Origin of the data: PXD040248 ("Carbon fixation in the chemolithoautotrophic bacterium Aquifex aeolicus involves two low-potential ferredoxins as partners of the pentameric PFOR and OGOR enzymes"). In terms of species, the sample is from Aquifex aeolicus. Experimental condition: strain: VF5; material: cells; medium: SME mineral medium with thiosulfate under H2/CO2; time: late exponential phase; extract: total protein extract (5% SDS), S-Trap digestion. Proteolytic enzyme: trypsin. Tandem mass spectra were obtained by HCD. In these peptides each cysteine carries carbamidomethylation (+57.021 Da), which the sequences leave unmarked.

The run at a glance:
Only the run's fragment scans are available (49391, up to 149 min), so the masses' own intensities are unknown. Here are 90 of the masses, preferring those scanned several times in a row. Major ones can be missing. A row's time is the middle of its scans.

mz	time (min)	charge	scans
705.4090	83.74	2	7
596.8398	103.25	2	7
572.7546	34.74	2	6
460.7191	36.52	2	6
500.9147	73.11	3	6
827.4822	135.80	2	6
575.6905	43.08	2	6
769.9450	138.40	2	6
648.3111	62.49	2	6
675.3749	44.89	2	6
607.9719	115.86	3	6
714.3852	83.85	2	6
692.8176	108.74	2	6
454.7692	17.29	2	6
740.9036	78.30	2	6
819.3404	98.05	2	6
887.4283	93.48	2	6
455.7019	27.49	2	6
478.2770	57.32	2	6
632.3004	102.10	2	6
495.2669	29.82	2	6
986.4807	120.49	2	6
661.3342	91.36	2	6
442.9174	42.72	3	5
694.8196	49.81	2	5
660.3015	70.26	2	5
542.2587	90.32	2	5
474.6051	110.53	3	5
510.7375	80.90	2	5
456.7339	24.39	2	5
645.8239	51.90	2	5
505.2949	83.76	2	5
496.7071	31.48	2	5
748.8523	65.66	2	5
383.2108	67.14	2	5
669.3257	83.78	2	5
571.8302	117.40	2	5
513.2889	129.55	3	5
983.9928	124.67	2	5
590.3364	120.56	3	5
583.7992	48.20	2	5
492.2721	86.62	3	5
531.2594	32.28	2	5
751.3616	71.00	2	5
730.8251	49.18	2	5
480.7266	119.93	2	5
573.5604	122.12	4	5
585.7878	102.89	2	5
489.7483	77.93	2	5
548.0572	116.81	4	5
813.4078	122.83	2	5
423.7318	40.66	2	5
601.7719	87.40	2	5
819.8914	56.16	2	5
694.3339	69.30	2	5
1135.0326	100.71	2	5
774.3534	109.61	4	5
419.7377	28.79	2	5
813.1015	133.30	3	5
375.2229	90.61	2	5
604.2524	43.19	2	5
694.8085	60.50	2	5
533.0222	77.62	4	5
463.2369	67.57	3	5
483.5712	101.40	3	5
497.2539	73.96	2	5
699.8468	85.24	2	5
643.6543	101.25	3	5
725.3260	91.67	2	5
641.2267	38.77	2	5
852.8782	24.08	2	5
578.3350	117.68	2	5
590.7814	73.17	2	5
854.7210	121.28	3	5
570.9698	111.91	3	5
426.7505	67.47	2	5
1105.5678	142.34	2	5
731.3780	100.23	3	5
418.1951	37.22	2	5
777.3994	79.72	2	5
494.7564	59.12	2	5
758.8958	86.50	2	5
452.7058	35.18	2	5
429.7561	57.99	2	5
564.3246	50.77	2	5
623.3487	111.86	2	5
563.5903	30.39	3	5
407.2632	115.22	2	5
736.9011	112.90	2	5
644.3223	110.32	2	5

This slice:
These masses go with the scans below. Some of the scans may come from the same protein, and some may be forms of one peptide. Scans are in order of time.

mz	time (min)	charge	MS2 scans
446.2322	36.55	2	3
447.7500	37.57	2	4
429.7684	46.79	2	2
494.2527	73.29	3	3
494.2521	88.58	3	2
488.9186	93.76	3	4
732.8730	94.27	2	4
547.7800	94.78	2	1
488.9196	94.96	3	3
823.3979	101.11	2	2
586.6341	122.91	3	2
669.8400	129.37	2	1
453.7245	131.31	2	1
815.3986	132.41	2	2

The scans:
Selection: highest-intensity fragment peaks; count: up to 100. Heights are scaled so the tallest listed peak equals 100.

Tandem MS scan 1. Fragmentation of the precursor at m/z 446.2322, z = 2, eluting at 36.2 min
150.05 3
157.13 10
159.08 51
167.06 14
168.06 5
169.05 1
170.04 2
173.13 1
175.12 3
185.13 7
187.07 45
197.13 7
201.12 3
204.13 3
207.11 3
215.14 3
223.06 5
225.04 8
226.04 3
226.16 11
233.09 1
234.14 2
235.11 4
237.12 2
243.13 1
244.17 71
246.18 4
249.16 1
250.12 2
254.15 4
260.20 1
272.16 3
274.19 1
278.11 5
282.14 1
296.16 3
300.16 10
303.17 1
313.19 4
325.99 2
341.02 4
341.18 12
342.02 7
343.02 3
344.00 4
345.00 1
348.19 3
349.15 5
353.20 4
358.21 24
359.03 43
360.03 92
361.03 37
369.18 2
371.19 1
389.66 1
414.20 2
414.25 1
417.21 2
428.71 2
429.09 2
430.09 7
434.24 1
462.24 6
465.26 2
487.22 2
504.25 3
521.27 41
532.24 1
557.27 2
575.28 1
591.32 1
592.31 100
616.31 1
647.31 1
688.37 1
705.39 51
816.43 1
Candidate: GEIAYNPK [confident, 99%]
Labelled peaks: 244.17 is y2+ +PK, 358.21 is y3+ +N, 521.27 is y4+ +Y, 592.31 is y5+ +A, 705.39 is y6+ +I, 353.20 is y6++, 187.07 is b2+ +GE, 300.16 is b3+ +I, 371.19 is b4+ +A, 226.16 is y2-H2O+, 341.18 is y3-NH3+, 504.25 is y4-NH3+, 575.28 is y5-NH3+, 688.37 is y6-NH3+, 816.43 is y7-H2O+, 282.14 is b3-H2O+, 159.08 is a2+, 272.16 is a3+, 157.13 is int. IA-CO, 185.13 is int. IA, 207.11 is int. AY-CO, 215.14 is int. EI-CO, 235.11 is int. AY, 243.13 is int. EI, 250.12 is int. YN-CO, 278.11 is int. YN, 348.19 is int. IAY, 349.15 is int. AYN, 462.24 is int. IAYN

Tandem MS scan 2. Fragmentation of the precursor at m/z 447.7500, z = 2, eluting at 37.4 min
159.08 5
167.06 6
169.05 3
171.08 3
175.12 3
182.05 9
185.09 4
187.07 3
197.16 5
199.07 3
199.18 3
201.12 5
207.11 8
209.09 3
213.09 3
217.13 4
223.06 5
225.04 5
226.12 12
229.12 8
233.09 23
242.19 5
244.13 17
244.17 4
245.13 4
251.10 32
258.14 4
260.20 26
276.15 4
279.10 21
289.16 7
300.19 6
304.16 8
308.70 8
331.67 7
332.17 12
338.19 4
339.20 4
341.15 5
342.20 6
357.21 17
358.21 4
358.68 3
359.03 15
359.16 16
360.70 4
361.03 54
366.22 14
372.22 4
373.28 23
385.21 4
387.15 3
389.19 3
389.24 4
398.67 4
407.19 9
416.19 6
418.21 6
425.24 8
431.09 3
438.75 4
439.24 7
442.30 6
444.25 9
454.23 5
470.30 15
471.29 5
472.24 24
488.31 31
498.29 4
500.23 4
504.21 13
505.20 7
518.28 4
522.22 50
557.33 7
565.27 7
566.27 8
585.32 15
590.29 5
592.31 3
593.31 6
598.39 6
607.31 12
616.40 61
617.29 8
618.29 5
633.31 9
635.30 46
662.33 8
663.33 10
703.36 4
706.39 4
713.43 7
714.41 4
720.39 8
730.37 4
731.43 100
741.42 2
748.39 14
Candidate: YDKDILK [confident, 99%]
Labelled peaks: 260.20 is y2+ +LK, 373.28 is y3+ +I, 488.31 is y4+ +D, 616.40 is y5+ +K, 308.70 is y5++, 731.43 is y6+ +D, 366.22 is y6++, 279.10 is b2+ +YD, 407.19 is b3+ +K, 522.22 is b4+ +D, 635.30 is b5+ +I, 748.39 is b6+ +L, 242.19 is y2-H2O+, 470.30 is y4-H2O+, 598.39 is y5-H2O+, 300.19 is y5-NH3++, 357.21 is y6-H2O++, 389.19 is b3-H2O+, 504.21 is b4-H2O+, 505.20 is b4-NH3+, 617.29 is b5-H2O+, 730.37 is b6-H2O+, 251.10 is a2+, 607.31 is a5+, 720.39 is a6+, 438.75 is precursor-H2O++, 439.24 is precursor-NH3++, 201.12 is int. DI-CO, 229.12 is int. DI, 244.13 is int. DK, 342.20 is int. DIL, 359.16 is int. DKD, 472.24 is int. DKDI

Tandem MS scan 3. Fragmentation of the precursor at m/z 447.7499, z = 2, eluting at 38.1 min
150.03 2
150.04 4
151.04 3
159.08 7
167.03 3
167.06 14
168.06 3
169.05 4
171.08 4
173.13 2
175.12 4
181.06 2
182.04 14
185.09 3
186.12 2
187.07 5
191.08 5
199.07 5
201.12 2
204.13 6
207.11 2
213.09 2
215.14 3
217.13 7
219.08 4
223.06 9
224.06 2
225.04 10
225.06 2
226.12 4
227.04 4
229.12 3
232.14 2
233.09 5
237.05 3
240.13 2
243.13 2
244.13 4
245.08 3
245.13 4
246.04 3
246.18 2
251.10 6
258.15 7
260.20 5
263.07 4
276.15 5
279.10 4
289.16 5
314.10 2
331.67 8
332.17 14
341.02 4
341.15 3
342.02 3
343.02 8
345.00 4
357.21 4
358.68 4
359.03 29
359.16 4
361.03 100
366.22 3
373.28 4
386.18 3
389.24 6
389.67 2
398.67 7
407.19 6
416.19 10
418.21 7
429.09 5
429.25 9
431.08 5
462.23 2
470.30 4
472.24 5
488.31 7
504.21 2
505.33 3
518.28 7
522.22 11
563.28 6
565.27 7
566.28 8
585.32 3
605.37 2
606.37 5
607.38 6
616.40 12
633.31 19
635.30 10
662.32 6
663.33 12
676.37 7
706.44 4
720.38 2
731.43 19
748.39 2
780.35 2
Same precursor as scan 2. Shared peaks include that scan's b5+, b6+, y2+, y3+, y4+, y5+, y6+ and y6++.
Candidate: YDKDILK [confident, 98%]
Labelled peaks: 260.20 is y2+ +LK, 373.28 is y3+ +I, 488.31 is y4+ +D, 616.40 is y5+ +K, 731.43 is y6+ +D, 366.22 is y6++, 279.10 is b2+ +YD, 407.19 is b3+ +K, 522.22 is b4+ +D, 635.30 is b5+ +I, 748.39 is b6+ +L, 470.30 is y4-H2O+, 357.21 is y6-H2O++, 504.21 is b4-H2O+, 251.10 is a2+

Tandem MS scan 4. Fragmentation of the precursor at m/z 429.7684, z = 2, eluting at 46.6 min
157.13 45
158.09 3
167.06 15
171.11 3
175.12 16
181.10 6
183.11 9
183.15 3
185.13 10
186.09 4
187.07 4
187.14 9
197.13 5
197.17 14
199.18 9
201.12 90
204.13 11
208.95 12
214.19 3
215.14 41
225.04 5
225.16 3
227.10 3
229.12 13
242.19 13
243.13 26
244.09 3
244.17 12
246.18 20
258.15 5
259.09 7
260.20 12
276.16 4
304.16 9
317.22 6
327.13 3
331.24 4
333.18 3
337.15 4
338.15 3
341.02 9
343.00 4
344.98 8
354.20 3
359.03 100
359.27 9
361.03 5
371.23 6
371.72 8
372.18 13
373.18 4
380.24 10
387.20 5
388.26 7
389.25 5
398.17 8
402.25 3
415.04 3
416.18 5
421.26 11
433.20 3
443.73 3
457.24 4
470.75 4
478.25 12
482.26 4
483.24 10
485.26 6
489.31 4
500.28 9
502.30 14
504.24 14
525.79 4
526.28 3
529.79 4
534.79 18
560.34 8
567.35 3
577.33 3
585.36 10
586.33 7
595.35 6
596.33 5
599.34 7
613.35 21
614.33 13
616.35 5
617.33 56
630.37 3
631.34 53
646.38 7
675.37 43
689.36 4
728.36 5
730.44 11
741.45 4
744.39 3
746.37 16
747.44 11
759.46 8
Candidate: KIEELKV [leaning, 75%]
Labelled peaks: 246.18 is y2+ +KV, 359.27 is y3+ +L, 730.44 is y6+ +IEE, 242.19 is b2+ +KI, 371.23 is b3+ +E, 500.28 is b4+ +E, 613.35 is b5+ +L, 741.45 is b6+ +K, 599.34 is y5-H2O+, 225.16 is b2-NH3+, 354.20 is b3-NH3+, 482.26 is b4-H2O+, 483.24 is b4-NH3+, 595.35 is b5-H2O+, 596.33 is b5-NH3+, 214.19 is a2+, 585.36 is a5+, 421.26 is precursor-NH3++

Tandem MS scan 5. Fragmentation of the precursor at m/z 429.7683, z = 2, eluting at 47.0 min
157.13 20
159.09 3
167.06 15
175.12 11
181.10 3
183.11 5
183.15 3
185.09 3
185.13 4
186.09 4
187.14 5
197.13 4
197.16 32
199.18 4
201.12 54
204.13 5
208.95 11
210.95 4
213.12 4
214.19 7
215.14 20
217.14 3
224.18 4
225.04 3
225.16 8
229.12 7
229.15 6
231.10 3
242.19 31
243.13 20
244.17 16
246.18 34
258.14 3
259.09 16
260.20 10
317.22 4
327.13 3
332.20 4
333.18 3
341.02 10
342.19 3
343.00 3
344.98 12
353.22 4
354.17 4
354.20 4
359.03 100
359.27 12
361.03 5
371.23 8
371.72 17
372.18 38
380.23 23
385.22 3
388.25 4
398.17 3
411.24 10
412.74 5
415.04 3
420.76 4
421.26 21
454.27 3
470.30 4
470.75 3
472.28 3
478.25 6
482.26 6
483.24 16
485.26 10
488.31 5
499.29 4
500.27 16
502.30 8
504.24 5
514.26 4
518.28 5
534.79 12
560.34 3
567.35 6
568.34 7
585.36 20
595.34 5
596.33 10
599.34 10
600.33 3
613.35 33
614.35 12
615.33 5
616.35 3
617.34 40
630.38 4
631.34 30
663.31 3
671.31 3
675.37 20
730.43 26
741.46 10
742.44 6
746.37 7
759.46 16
Candidate: KIEELKV [fairly confident, 95%]
Labelled peaks: 246.18 is y2+ +KV, 359.27 is y3+ +L, 488.31 is y4+ +E, 617.34 is y5+ +E, 730.43 is y6+ +I, 242.19 is b2+ +KI, 371.23 is b3+ +E, 500.27 is b4+ +E, 613.35 is b5+ +L, 741.46 is b6+ +K, 229.15 is y2-NH3+, 470.30 is y4-H2O+, 599.34 is y5-H2O+, 600.33 is y5-NH3+, 224.18 is b2-H2O+, 225.16 is b2-NH3+, 353.22 is b3-H2O+, 354.20 is b3-NH3+, 482.26 is b4-H2O+, 483.24 is b4-NH3+, 595.34 is b5-H2O+, 596.33 is b5-NH3+, 214.19 is a2+, 472.28 is a4+, 585.36 is a5+, 420.76 is precursor-H2O++, 421.26 is precursor-NH3++, 354.17 is int. IEE-H2O, 372.18 is int. IEE, 485.26 is int. IEEL

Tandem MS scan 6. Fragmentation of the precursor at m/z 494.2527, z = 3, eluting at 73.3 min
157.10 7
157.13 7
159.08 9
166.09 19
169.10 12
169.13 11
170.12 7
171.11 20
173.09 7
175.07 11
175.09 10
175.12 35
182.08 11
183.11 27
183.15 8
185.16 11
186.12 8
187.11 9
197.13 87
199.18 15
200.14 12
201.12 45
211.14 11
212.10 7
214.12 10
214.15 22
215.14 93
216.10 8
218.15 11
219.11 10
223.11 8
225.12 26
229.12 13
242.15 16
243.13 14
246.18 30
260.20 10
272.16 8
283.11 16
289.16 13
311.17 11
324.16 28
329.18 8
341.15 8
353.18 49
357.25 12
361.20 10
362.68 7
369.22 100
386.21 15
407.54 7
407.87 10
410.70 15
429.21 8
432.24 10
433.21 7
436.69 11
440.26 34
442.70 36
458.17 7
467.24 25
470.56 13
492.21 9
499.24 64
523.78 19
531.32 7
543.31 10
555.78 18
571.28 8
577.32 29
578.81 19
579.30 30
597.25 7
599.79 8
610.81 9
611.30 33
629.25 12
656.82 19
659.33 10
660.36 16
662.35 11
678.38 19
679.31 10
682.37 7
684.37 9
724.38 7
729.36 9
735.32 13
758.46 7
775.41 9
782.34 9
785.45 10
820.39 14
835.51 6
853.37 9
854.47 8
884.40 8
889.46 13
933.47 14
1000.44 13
Candidate: EIQILCM[Oxidation]HAPPR [confident, 99%]
Labelled peaks: 175.12 is y1+ +R, 369.22 is y3+ +PP, 440.26 is y4+ +A, 577.32 is y5+ +H, 289.16 is y5++, 362.68 is y6++ +M[Oxidation], 884.40 is y7+ +C, 442.70 is y7++, 499.24 is y8++ +L, 555.78 is y9++ +I, 243.13 is b2+ +EI, 660.36 is y6-CH4SO+, 820.39 is y7-CH4SO+, 410.70 is y7-CH4SO++, 933.47 is y8-CH4SO+, 523.78 is y9-CH4SO++, 611.30 is y10-NH3++, 225.12 is b2-H2O+, 353.18 is b3-H2O+, 467.24 is b4-NH3+, 215.14 is a2+

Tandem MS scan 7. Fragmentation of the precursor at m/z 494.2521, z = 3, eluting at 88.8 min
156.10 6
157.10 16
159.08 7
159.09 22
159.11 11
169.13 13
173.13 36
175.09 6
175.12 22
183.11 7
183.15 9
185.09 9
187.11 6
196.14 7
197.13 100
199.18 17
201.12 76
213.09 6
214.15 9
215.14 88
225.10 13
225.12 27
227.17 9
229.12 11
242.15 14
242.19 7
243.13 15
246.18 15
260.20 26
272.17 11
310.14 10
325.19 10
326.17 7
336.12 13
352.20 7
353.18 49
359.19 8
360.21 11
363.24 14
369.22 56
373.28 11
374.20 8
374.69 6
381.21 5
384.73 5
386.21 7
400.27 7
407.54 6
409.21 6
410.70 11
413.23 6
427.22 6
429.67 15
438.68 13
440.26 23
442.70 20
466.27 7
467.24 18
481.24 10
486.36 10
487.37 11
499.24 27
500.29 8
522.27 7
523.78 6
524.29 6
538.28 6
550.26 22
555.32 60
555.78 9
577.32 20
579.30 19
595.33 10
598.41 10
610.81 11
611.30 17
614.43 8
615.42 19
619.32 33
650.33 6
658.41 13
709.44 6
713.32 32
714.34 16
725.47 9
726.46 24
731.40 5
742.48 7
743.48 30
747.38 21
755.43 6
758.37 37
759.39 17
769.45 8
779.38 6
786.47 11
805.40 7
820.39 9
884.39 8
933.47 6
The same precursor as scan 6, but 15 min later. Shared peaks include scan 6's y1+, y3+, y4+, y5+, y7+, y7++, y8++ and y9++.
Candidate: EIQILCM[Oxidation]HAPPR [confident, 99%]
Labelled peaks: 175.12 is y1+ +R, 272.17 is y2+ +P, 369.22 is y3+ +P, 440.26 is y4+ +A, 577.32 is y5+ +H, 884.39 is y7+ +CM[Oxidation], 442.70 is y7++, 499.24 is y8++ +L, 555.78 is y9++ +I, 243.13 is b2+ +EI, 352.20 is y3-NH3+, 820.39 is y7-CH4SO+, 410.70 is y7-CH4SO++, 933.47 is y8-CH4SO+, 467.24 is y8-CH4SO++, 523.78 is y9-CH4SO++, 611.30 is y10-NH3++, 225.12 is b2-H2O+, 353.18 is b3-H2O+, 215.14 is a2+, 524.29 is y9-CH4SO++ iso1

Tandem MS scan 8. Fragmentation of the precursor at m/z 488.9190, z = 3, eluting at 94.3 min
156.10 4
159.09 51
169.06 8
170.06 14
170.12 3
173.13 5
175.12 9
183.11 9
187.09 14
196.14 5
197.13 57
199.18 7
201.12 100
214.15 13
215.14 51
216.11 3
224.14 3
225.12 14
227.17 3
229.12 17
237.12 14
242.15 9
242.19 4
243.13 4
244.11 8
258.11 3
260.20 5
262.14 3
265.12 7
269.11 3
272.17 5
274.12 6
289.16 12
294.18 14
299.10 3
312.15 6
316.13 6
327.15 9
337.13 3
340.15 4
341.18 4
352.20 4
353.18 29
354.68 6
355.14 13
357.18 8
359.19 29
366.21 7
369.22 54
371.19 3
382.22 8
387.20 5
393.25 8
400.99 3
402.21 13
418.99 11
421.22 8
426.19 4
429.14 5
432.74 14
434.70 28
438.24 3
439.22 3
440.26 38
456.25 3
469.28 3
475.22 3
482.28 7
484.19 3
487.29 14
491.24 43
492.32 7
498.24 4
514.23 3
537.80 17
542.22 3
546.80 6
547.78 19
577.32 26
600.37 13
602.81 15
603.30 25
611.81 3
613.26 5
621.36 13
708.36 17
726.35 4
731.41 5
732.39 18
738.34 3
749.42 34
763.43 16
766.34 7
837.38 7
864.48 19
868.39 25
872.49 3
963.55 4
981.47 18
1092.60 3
Against scan 7, the neutral mass is about 16.00 Da lighter. The peaks in common include that scan's b2+, y1+, y2+, y3+, y4+ and y5+. Shifted by that mass, divided by the ion's charge: that scan's y7+ to 868.39, y7++ to 434.70, y8++ to 491.24, y9++ to 547.78.
Candidate: EIQILCMHAPPR [confident, 99%]
Labelled peaks: 175.12 is y1+ +R, 272.17 is y2+ +P, 369.22 is y3+ +P, 440.26 is y4+ +A, 577.32 is y5+ +H, 289.16 is y5++, 708.36 is y6+ +M, 354.68 is y6++, 868.39 is y7+ +C, 434.70 is y7++, 981.47 is y8+ +L, 491.24 is y8++, 547.78 is y9++ +I, 611.81 is y10++ +Q, 243.13 is b2+ +EI, 371.19 is b3+ +Q, 352.20 is y3-NH3+, 426.19 is y7-NH3++, 603.30 is y10-NH3++, 225.12 is b2-H2O+, 353.18 is b3-H2O+, 215.14 is a2+, 387.20 is int. ILC, 429.14 is int. CMH, 542.22 is int. LCMH

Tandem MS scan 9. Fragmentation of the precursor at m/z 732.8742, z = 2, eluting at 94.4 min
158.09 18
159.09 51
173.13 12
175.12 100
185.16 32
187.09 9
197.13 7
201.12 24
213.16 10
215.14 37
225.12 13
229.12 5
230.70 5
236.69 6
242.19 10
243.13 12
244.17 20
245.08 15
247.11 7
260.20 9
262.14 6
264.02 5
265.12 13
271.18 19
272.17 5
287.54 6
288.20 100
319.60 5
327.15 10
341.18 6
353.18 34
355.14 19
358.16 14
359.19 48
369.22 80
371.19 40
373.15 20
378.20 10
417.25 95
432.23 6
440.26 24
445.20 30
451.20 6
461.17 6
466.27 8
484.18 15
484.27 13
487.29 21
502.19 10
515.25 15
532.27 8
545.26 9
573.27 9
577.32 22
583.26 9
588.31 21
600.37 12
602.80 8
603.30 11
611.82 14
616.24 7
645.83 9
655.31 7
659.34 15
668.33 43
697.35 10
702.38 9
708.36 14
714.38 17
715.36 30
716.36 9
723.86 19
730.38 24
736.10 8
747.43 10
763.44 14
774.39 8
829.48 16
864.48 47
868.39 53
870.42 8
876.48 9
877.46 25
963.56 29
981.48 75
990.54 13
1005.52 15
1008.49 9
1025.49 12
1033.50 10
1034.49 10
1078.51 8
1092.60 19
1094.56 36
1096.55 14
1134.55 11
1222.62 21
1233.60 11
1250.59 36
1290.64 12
Same neutral mass as scan 8, in a different charge state and at about the same time. Recurring here: that scan's y2+, y3+, y4+, y5+, y6+, y7+, y8+ and y10++.
Candidate: EIQILCMHAPPR [confident, 99%]
Labelled peaks: 175.12 is y1+ +R, 272.17 is y2+ +P, 369.22 is y3+ +P, 440.26 is y4+ +A, 577.32 is y5+ +H, 708.36 is y6+ +M, 868.39 is y7+ +C, 981.48 is y8+ +L, 1094.56 is y9+ +I, 1222.62 is y10+ +Q, 611.82 is y10++, 243.13 is b2+ +EI, 371.19 is b3+ +Q, 484.27 is b4+ +I, 1025.49 is b8+, 1290.64 is b11+ +APP, 645.83 is b11++, 158.09 is y1-NH3+, 603.30 is y10-NH3++, 225.12 is b2-H2O+, 353.18 is b3-H2O+, 466.27 is b4-H2O+, 870.42 is b7-H2O+, 215.14 is a2+

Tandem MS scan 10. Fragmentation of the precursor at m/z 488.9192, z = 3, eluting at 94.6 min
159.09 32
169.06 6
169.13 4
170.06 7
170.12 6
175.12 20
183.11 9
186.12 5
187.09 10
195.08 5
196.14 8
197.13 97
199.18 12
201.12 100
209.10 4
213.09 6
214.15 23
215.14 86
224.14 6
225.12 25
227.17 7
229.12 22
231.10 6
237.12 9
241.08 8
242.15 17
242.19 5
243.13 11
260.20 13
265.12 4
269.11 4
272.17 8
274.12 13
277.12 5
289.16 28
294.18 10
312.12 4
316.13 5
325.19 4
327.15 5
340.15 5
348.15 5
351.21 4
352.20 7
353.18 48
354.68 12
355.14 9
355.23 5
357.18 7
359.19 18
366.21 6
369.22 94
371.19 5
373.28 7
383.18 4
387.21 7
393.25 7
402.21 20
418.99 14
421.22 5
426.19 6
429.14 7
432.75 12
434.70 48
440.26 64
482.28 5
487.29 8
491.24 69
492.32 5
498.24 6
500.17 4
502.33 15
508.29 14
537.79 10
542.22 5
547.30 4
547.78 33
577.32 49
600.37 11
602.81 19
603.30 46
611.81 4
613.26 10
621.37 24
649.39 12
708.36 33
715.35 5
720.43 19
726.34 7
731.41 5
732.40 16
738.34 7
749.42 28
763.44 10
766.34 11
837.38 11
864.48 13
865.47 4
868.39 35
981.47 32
Same precursor as scan 8 and at about the same time. The peaks in common include scan 8's y6+, y6++, y7+, y7++, y8+, y8++, y9++ and y10++.
Candidate: EIQILCMHAPPR [confident, 99%]
Labelled peaks: 175.12 is y1+ +R, 272.17 is y2+ +P, 369.22 is y3+ +P, 440.26 is y4+ +A, 577.32 is y5+ +H, 289.16 is y5++, 708.36 is y6+ +M, 354.68 is y6++, 868.39 is y7+ +C, 434.70 is y7++, 981.47 is y8+ +L, 491.24 is y8++, 547.78 is y9++ +I, 611.81 is y10++ +Q, 243.13 is b2+ +EI, 371.19 is b3+ +Q, 351.21 is y3-H2O+, 352.20 is y3-NH3+, 426.19 is y7-NH3++, 603.30 is y10-NH3++, 225.12 is b2-H2O+, 353.18 is b3-H2O+, 215.14 is a2+, 199.18 is int. IL-CO, 209.10 is int. HA, 214.15 is int. IQ-CO, 227.17 is int. IL, 242.15 is int. IQ, 269.11 is int. MH, 274.12 is int. LC, 355.23 is int. IQI, 387.21 is int. ILC, 429.14 is int. CMH, 500.17 is int. CMHA, 542.22 is int. LCMH

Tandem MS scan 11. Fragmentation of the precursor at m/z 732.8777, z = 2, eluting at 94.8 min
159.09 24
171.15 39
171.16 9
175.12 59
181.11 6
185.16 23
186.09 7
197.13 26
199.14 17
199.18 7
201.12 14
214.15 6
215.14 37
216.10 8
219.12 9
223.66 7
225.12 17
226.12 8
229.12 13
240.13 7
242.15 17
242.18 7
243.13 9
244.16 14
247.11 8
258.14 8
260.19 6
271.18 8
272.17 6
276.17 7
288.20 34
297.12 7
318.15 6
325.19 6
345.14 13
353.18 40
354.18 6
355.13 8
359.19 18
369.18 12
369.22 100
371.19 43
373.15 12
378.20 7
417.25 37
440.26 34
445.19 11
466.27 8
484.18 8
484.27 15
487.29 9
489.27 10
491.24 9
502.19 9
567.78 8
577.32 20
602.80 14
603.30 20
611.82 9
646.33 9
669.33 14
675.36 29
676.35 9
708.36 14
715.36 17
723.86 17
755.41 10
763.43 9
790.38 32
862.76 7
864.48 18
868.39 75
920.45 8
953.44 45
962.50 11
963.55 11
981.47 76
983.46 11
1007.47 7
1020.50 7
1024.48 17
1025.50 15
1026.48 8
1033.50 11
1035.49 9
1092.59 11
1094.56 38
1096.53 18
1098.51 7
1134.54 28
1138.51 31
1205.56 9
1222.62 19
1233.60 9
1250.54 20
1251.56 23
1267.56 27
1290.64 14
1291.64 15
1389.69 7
The same neutral mass as scan 10, at another charge and at about the same time. Recurring here: that scan's y3+, y4+, y5+, y6+, y7+, y8+, y8++ and y10++.
Candidate: EIQILCMHAPPR [confident, 99%]
Labelled peaks: 175.12 is y1+ +R, 272.17 is y2+ +P, 369.22 is y3+ +P, 440.26 is y4+ +A, 577.32 is y5+ +H, 708.36 is y6+ +M, 868.39 is y7+ +C, 981.47 is y8+ +L, 491.24 is y8++, 1094.56 is y9+ +I, 1222.62 is y10+ +Q, 611.82 is y10++, 243.13 is b2+ +EI, 371.19 is b3+ +Q, 484.27 is b4+ +I, 1025.50 is b8+, 1096.53 is b9+ +A, 1290.64 is b11+ +PP, 603.30 is y10-NH3++, 225.12 is b2-H2O+, 353.18 is b3-H2O+, 466.27 is b4-H2O+, 1007.47 is b8-H2O+, 215.14 is a2+, 723.86 is precursor-H2O++, 214.15 is int. IQ-CO, 242.15 is int. IQ, 1291.64 is b11+ iso1

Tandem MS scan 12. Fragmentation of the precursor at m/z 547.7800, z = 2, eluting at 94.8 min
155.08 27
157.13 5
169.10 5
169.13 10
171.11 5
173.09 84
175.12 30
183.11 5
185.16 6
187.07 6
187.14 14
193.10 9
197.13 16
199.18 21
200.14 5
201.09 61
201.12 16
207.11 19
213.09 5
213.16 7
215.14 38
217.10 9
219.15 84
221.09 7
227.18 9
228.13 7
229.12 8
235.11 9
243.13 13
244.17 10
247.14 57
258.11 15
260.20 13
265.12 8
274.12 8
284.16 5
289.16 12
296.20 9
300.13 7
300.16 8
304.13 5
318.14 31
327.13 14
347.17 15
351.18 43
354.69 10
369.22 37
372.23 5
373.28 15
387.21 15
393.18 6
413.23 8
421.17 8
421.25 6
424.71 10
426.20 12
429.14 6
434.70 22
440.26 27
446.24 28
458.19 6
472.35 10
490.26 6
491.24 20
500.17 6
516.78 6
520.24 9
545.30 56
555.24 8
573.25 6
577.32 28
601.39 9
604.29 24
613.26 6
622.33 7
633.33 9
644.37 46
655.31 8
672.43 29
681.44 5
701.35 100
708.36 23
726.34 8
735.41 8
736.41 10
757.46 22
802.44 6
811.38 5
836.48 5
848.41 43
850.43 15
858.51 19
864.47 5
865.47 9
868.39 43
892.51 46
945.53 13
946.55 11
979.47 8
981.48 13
Against scan 9, this peptide measures about 370.19 Da lighter. The peaks in common include scan 9's y1+, y3+, y4+, y5+, y6+, y7+ and y8+. Moved by the same mass: that scan's b8+ to 655.31 (b5+ here).
Candidate: ILCMHAPPR [fairly confident, 90%]
Labelled peaks: 175.12 is y1+ +R, 369.22 is y3+ +PP, 440.26 is y4+ +A, 577.32 is y5+ +H, 289.16 is y5++, 708.36 is y6+ +M, 354.69 is y6++, 868.39 is y7+ +C, 434.70 is y7++, 981.48 is y8+ +L, 491.24 is y8++, 227.18 is b2+ +IL, 387.21 is b3+ +C, 655.31 is b5+ +MH, 726.34 is b6+ +A, 199.18 is a2+

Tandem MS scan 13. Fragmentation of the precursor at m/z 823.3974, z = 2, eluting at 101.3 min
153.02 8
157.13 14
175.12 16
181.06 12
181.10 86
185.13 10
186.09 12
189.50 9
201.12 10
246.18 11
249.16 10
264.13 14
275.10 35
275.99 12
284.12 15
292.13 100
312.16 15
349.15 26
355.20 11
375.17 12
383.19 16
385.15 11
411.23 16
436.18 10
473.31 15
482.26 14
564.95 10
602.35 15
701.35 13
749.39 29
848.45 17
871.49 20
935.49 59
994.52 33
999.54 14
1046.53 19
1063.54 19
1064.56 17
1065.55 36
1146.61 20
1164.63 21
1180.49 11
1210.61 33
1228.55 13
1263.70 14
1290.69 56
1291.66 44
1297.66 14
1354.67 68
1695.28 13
Candidate: YQGSFQSVM[Oxidation]ENLVK [confident, 99%]
Labelled peaks: 246.18 is y2+ +VK, 473.31 is y4+ +NL, 602.35 is y5+ +E, 749.39 is y6+ +M[Oxidation], 848.45 is y7+ +V, 935.49 is y8+ +S, 1063.54 is y9+ +Q, 1210.61 is y10+ +F, 1297.66 is y11+ +S, 1354.67 is y12+ +G, 292.13 is b2+ +YQ, 349.15 is b3+ +G, 436.18 is b4+ +S, 871.49 is y8-CH4SO+, 999.54 is y9-CH4SO+, 1046.53 is y9-NH3+, 1146.61 is y10-CH4SO+, 275.10 is b2-NH3+, 264.13 is a2+, 186.09 is int. QG

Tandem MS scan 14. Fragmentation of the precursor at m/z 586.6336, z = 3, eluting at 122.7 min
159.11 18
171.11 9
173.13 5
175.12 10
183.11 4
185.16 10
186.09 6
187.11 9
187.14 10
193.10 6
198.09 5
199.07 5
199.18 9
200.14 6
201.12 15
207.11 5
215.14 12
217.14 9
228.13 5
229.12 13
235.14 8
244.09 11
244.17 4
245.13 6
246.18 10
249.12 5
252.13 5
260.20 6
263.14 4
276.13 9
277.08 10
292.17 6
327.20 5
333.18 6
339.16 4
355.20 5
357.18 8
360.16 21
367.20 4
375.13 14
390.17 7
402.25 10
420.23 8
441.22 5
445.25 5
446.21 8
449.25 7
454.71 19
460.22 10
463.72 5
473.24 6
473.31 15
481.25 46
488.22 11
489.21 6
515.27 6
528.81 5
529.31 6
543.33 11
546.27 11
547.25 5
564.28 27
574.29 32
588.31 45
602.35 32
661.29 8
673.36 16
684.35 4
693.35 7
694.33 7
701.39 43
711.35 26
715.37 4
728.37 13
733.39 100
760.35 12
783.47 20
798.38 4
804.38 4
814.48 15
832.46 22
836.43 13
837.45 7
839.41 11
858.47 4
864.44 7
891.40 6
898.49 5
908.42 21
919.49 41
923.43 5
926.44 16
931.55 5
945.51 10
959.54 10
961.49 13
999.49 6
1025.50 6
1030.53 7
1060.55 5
Compared with scan 13, this peptide measures about 112.10 Da heavier. Recurring here: scan 13's y2+, y4+ and y5+.
Candidate: KYQGSFQSVMENLVK [confident, 99%]
Labelled peaks: 246.18 is y2+ +VK, 473.31 is y4+ +NL, 602.35 is y5+ +E, 733.39 is y6+ +M, 367.20 is y6++, 832.46 is y7+ +V, 919.49 is y8+ +S, 292.17 is b2+ +KY, 420.23 is b3+ +Q, 564.28 is b5+ +GS, 711.35 is b6+ +F, 839.41 is b7+ +Q, 926.44 is b8+ +S, 463.72 is b8++, 1025.50 is b9+ +V, 715.37 is y6-H2O+, 1030.53 is y9-NH3+, 515.27 is y9-H2O++, 460.22 is b4-NH3+, 546.27 is b5-H2O+, 547.25 is b5-NH3+, 908.42 is b8-H2O+, 454.71 is b8-H2O++, 327.20 is int. NLV, 339.16 is int. ENL-H2O, 357.18 is int. ENL, 360.16 is int. VME, 375.13 is int. MEN, 446.21 is int. QSVM
Apparently also in the isolation window: M[Oxidation]EEVGVVYYVGDGVAR (3+, m/z 586.95): 175.12 is y1+, 277.08 is b2+, 402.25 is y4+, 574.29 is y6+, 673.36 is y7+, 760.35 is b7+, 836.43 is y8+, 999.49 is y9+

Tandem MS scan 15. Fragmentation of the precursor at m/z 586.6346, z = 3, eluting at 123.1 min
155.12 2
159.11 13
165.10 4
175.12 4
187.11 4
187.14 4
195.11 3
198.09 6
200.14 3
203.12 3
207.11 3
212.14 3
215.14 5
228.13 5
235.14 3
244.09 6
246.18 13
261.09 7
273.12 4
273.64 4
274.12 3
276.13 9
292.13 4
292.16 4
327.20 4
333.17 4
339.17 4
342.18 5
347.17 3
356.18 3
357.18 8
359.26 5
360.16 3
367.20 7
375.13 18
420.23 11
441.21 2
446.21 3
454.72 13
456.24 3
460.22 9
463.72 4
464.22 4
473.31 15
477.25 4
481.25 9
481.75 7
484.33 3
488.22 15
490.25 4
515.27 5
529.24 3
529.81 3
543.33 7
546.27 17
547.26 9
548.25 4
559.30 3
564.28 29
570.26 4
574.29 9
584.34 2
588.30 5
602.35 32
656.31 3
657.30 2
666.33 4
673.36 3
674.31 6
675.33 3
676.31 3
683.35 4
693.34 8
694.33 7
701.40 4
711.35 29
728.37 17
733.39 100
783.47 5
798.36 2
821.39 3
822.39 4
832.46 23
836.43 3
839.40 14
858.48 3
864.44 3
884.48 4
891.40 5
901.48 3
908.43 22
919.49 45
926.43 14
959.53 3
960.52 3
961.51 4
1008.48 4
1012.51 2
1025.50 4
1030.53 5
Same precursor as scan 14 and at about the same time. Shared peaks include scan 14's b9+, y2+, y4+, y5+, y6+, y6++, y7+ and y8+.
Candidate: KYQGSFQSVMENLVK [confident, 99%]
Labelled peaks: 246.18 is y2+ +VK, 359.26 is y3+ +L, 473.31 is y4+ +N, 602.35 is y5+ +E, 733.39 is y6+ +M, 367.20 is y6++, 832.46 is y7+ +V, 919.49 is y8+ +S, 477.25 is b4+, 564.28 is b5+ +S, 711.35 is b6+ +F, 356.18 is b6++, 839.40 is b7+ +Q, 926.43 is b8+ +S, 463.72 is b8++, 1025.50 is b9+ +V, 584.34 is y5-H2O+, 901.48 is y8-H2O+, 1030.53 is y9-NH3+, 515.27 is y9-H2O++, 460.22 is b4-NH3+, 546.27 is b5-H2O+, 273.64 is b5-H2O++, 693.34 is b6-H2O+, 347.17 is b6-H2O++, 821.39 is b7-H2O+, 908.43 is b8-H2O+, 454.72 is b8-H2O++, 1008.48 is b9-NH3+, 570.26 is b10-NH3++, 683.35 is a6+, 159.11 is int. SV-CO, 187.11 is int. SV, 200.14 is int. NL-CO, 228.13 is int. NL, 244.09 is int. EN, 261.09 is int. ME, 273.12 is int. QGS, 276.13 is int. FQ, 327.20 is int. NLV, 339.17 is int. ENL-H2O, 357.18 is int. ENL, 360.16 is int. VME, 375.13 is int. MEN, 446.21 is int. QSVM, 456.24 is int. ENLV, 488.22 is int. MENL, 464.22 is b8++ iso1

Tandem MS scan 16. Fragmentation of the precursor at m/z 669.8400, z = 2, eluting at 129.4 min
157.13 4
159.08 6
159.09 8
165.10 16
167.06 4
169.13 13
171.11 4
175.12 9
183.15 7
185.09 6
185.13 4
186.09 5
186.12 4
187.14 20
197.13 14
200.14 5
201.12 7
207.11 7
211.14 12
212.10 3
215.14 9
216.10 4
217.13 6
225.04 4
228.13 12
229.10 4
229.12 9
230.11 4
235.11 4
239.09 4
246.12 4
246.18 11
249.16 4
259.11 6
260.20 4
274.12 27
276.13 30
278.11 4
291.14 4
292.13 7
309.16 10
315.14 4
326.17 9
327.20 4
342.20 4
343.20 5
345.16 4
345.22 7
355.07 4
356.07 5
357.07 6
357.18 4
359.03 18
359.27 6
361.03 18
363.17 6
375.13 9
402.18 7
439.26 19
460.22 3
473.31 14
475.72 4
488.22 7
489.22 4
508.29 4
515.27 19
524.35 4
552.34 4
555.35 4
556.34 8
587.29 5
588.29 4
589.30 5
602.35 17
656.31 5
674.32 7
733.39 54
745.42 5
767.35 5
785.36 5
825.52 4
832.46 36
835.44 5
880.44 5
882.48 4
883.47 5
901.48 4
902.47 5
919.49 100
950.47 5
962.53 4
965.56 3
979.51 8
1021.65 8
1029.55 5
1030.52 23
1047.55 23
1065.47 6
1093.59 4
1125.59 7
Against scan 14, this peptide measures about 419.21 Da lighter. The peaks in common include that scan's y2+, y4+, y5+, y6+, y7+ and y8+. Shifted by that mass: that scan's b6+ to 292.13 (b3+ here).
Candidate: GSFQSVMENLVK [confident, 99%]
Labelled peaks: 246.18 is y2+ +VK, 359.27 is y3+ +L, 473.31 is y4+ +N, 602.35 is y5+ +E, 733.39 is y6+ +M, 832.46 is y7+ +V, 919.49 is y8+ +S, 1047.55 is y9+ +Q, 292.13 is b3+ +GSF, 901.48 is y8-H2O+, 902.47 is y8-NH3+, 1029.55 is y9-H2O+, 1030.52 is y9-NH3+, 515.27 is y9-H2O++, 589.30 is y10-NH3++, 274.12 is b3-H2O+, 402.18 is b4-H2O+, 200.14 is int. NL-CO, 207.11 is int. SF-CO, 216.10 is int. QS, 228.13 is int. NL, 235.11 is int. SF, 276.13 is int. FQ, 327.20 is int. NLV, 345.16 is int. SFQ-H2O, 357.18 is int. ENL, 363.17 is int. SFQ, 488.22 is int. MENL

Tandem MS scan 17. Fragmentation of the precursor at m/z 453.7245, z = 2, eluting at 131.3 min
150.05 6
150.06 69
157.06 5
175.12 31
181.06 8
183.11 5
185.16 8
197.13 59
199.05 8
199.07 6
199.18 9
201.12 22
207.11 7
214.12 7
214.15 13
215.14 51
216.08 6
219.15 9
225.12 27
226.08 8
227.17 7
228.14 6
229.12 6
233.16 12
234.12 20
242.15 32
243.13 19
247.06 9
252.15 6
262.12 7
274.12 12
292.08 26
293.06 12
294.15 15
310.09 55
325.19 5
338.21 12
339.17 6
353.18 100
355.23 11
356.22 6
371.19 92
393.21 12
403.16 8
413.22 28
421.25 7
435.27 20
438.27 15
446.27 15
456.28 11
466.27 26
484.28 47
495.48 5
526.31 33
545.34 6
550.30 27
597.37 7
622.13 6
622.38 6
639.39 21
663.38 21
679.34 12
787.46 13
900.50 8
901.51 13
Compared with scan 9, the neutral mass is about 558.30 Da lighter. The peaks in common include scan 9's b2+, b3+ and b4+. Moved by the same mass: scan 9's y6+ to 150.06 (y1+ here), y7+ to 310.09 (y2+ here).
Candidate: EIQILCM [confident, 98%]
Labelled peaks: 150.06 is y1+ +M, 310.09 is y2+ +C, 243.13 is b2+ +EI, 371.19 is b3+ +Q, 484.28 is b4+ +I, 292.08 is y2-H2O+, 225.12 is b2-H2O+, 353.18 is b3-H2O+, 466.27 is b4-H2O+, 215.14 is a2+, 456.28 is a4+, 199.18 is int. IL-CO, 214.15 is int. IQ-CO, 227.17 is int. IL, 242.15 is int. IQ, 274.12 is int. LC, 355.23 is int. IQI

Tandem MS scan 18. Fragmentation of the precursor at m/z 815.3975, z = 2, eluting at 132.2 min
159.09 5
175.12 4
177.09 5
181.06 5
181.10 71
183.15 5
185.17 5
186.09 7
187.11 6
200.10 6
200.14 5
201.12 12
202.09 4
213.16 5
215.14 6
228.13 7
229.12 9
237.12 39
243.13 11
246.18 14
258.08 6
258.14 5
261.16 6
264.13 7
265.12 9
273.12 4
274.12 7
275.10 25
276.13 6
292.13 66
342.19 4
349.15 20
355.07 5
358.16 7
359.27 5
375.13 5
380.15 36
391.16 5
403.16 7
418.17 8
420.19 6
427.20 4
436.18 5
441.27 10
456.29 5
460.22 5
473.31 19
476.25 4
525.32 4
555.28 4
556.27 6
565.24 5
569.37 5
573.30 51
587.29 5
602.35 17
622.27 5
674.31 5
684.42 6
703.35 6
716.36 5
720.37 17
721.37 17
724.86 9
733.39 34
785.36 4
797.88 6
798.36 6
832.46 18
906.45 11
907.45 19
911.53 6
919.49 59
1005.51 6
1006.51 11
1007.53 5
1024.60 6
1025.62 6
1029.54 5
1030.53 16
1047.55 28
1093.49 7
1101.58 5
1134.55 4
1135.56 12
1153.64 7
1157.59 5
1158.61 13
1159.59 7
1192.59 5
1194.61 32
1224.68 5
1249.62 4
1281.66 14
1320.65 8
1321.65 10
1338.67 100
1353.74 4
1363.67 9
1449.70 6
Compared with scan 13, the neutral mass is about 16.00 Da lighter. Recurring here: that scan's b2+, b3+, b4+, y2+, y4+ and y5+. Shifted by that mass: scan 13's y6+ to 733.39, y7+ to 832.46, y8+ to 919.49, y9+ to 1047.55, y10+ to 1194.61.
Candidate: YQGSFQSVMENLVK [confident, 99%]
Labelled peaks: 246.18 is y2+ +VK, 359.27 is y3+ +L, 473.31 is y4+ +N, 602.35 is y5+ +E, 733.39 is y6+ +M, 832.46 is y7+ +V, 919.49 is y8+ +S, 1047.55 is y9+ +Q, 1194.61 is y10+ +F, 1281.66 is y11+ +S, 1338.67 is y12+ +G, 292.13 is b2+ +YQ, 349.15 is b3+ +G, 436.18 is b4+ +S, 716.36 is y6-NH3+, 1029.54 is y9-H2O+, 1030.53 is y9-NH3+, 1320.65 is y12-H2O+, 1321.65 is y12-NH3+, 1449.70 is y13-NH3+, 724.86 is y13-H2O++, 274.12 is b2-H2O+, 275.10 is b2-NH3+, 418.17 is b4-H2O+, 565.24 is b5-H2O+, 264.13 is a2+, 185.17 is int. LV-CO, 186.09 is int. QG, 187.11 is int. SV, 200.14 is int. NL-CO, 213.16 is int. LV, 228.13 is int. NL, 273.12 is int. QGS, 276.13 is int. FQ, 375.13 is int. MEN, 420.19 is int. QGSF

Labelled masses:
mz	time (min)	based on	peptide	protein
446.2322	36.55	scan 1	GEIAYNPK	aq_1791
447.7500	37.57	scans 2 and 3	YDKDILK	aq_1791
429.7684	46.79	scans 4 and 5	KIEELKV	aq_1791
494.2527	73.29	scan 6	EIQILCM[Oxidation]HAPPR	aq_1791
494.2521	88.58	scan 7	EIQILCM[Oxidation]HAPPR	aq_1791
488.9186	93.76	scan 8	EIQILCMHAPPR	aq_1791
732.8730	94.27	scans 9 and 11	EIQILCMHAPPR	aq_1791
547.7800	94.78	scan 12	ILCMHAPPR	aq_1791
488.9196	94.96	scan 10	EIQILCMHAPPR	aq_1791
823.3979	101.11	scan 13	YQGSFQSVM[Oxidation]ENLVK	aq_1791
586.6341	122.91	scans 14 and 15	KYQGSFQSVMENLVK	aq_1791
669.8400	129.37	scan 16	GSFQSVMENLVK	aq_1791
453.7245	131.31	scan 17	EIQILCM	aq_1791
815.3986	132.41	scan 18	YQGSFQSVMENLVK	aq_1791

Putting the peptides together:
- Scans 1, 2, 3, 5, 6, 7, 8, 9, 10, 11, 12, 13, 14, 15, 16, 17 and 18: 9 peptides of Uncharacterized protein aq_1791 (aq_1791, O67660). These scans cover residues 13-27, 33-44, 56-62, 96-103 and 121-127 of its 127 residues. Scan 4 may belong here too.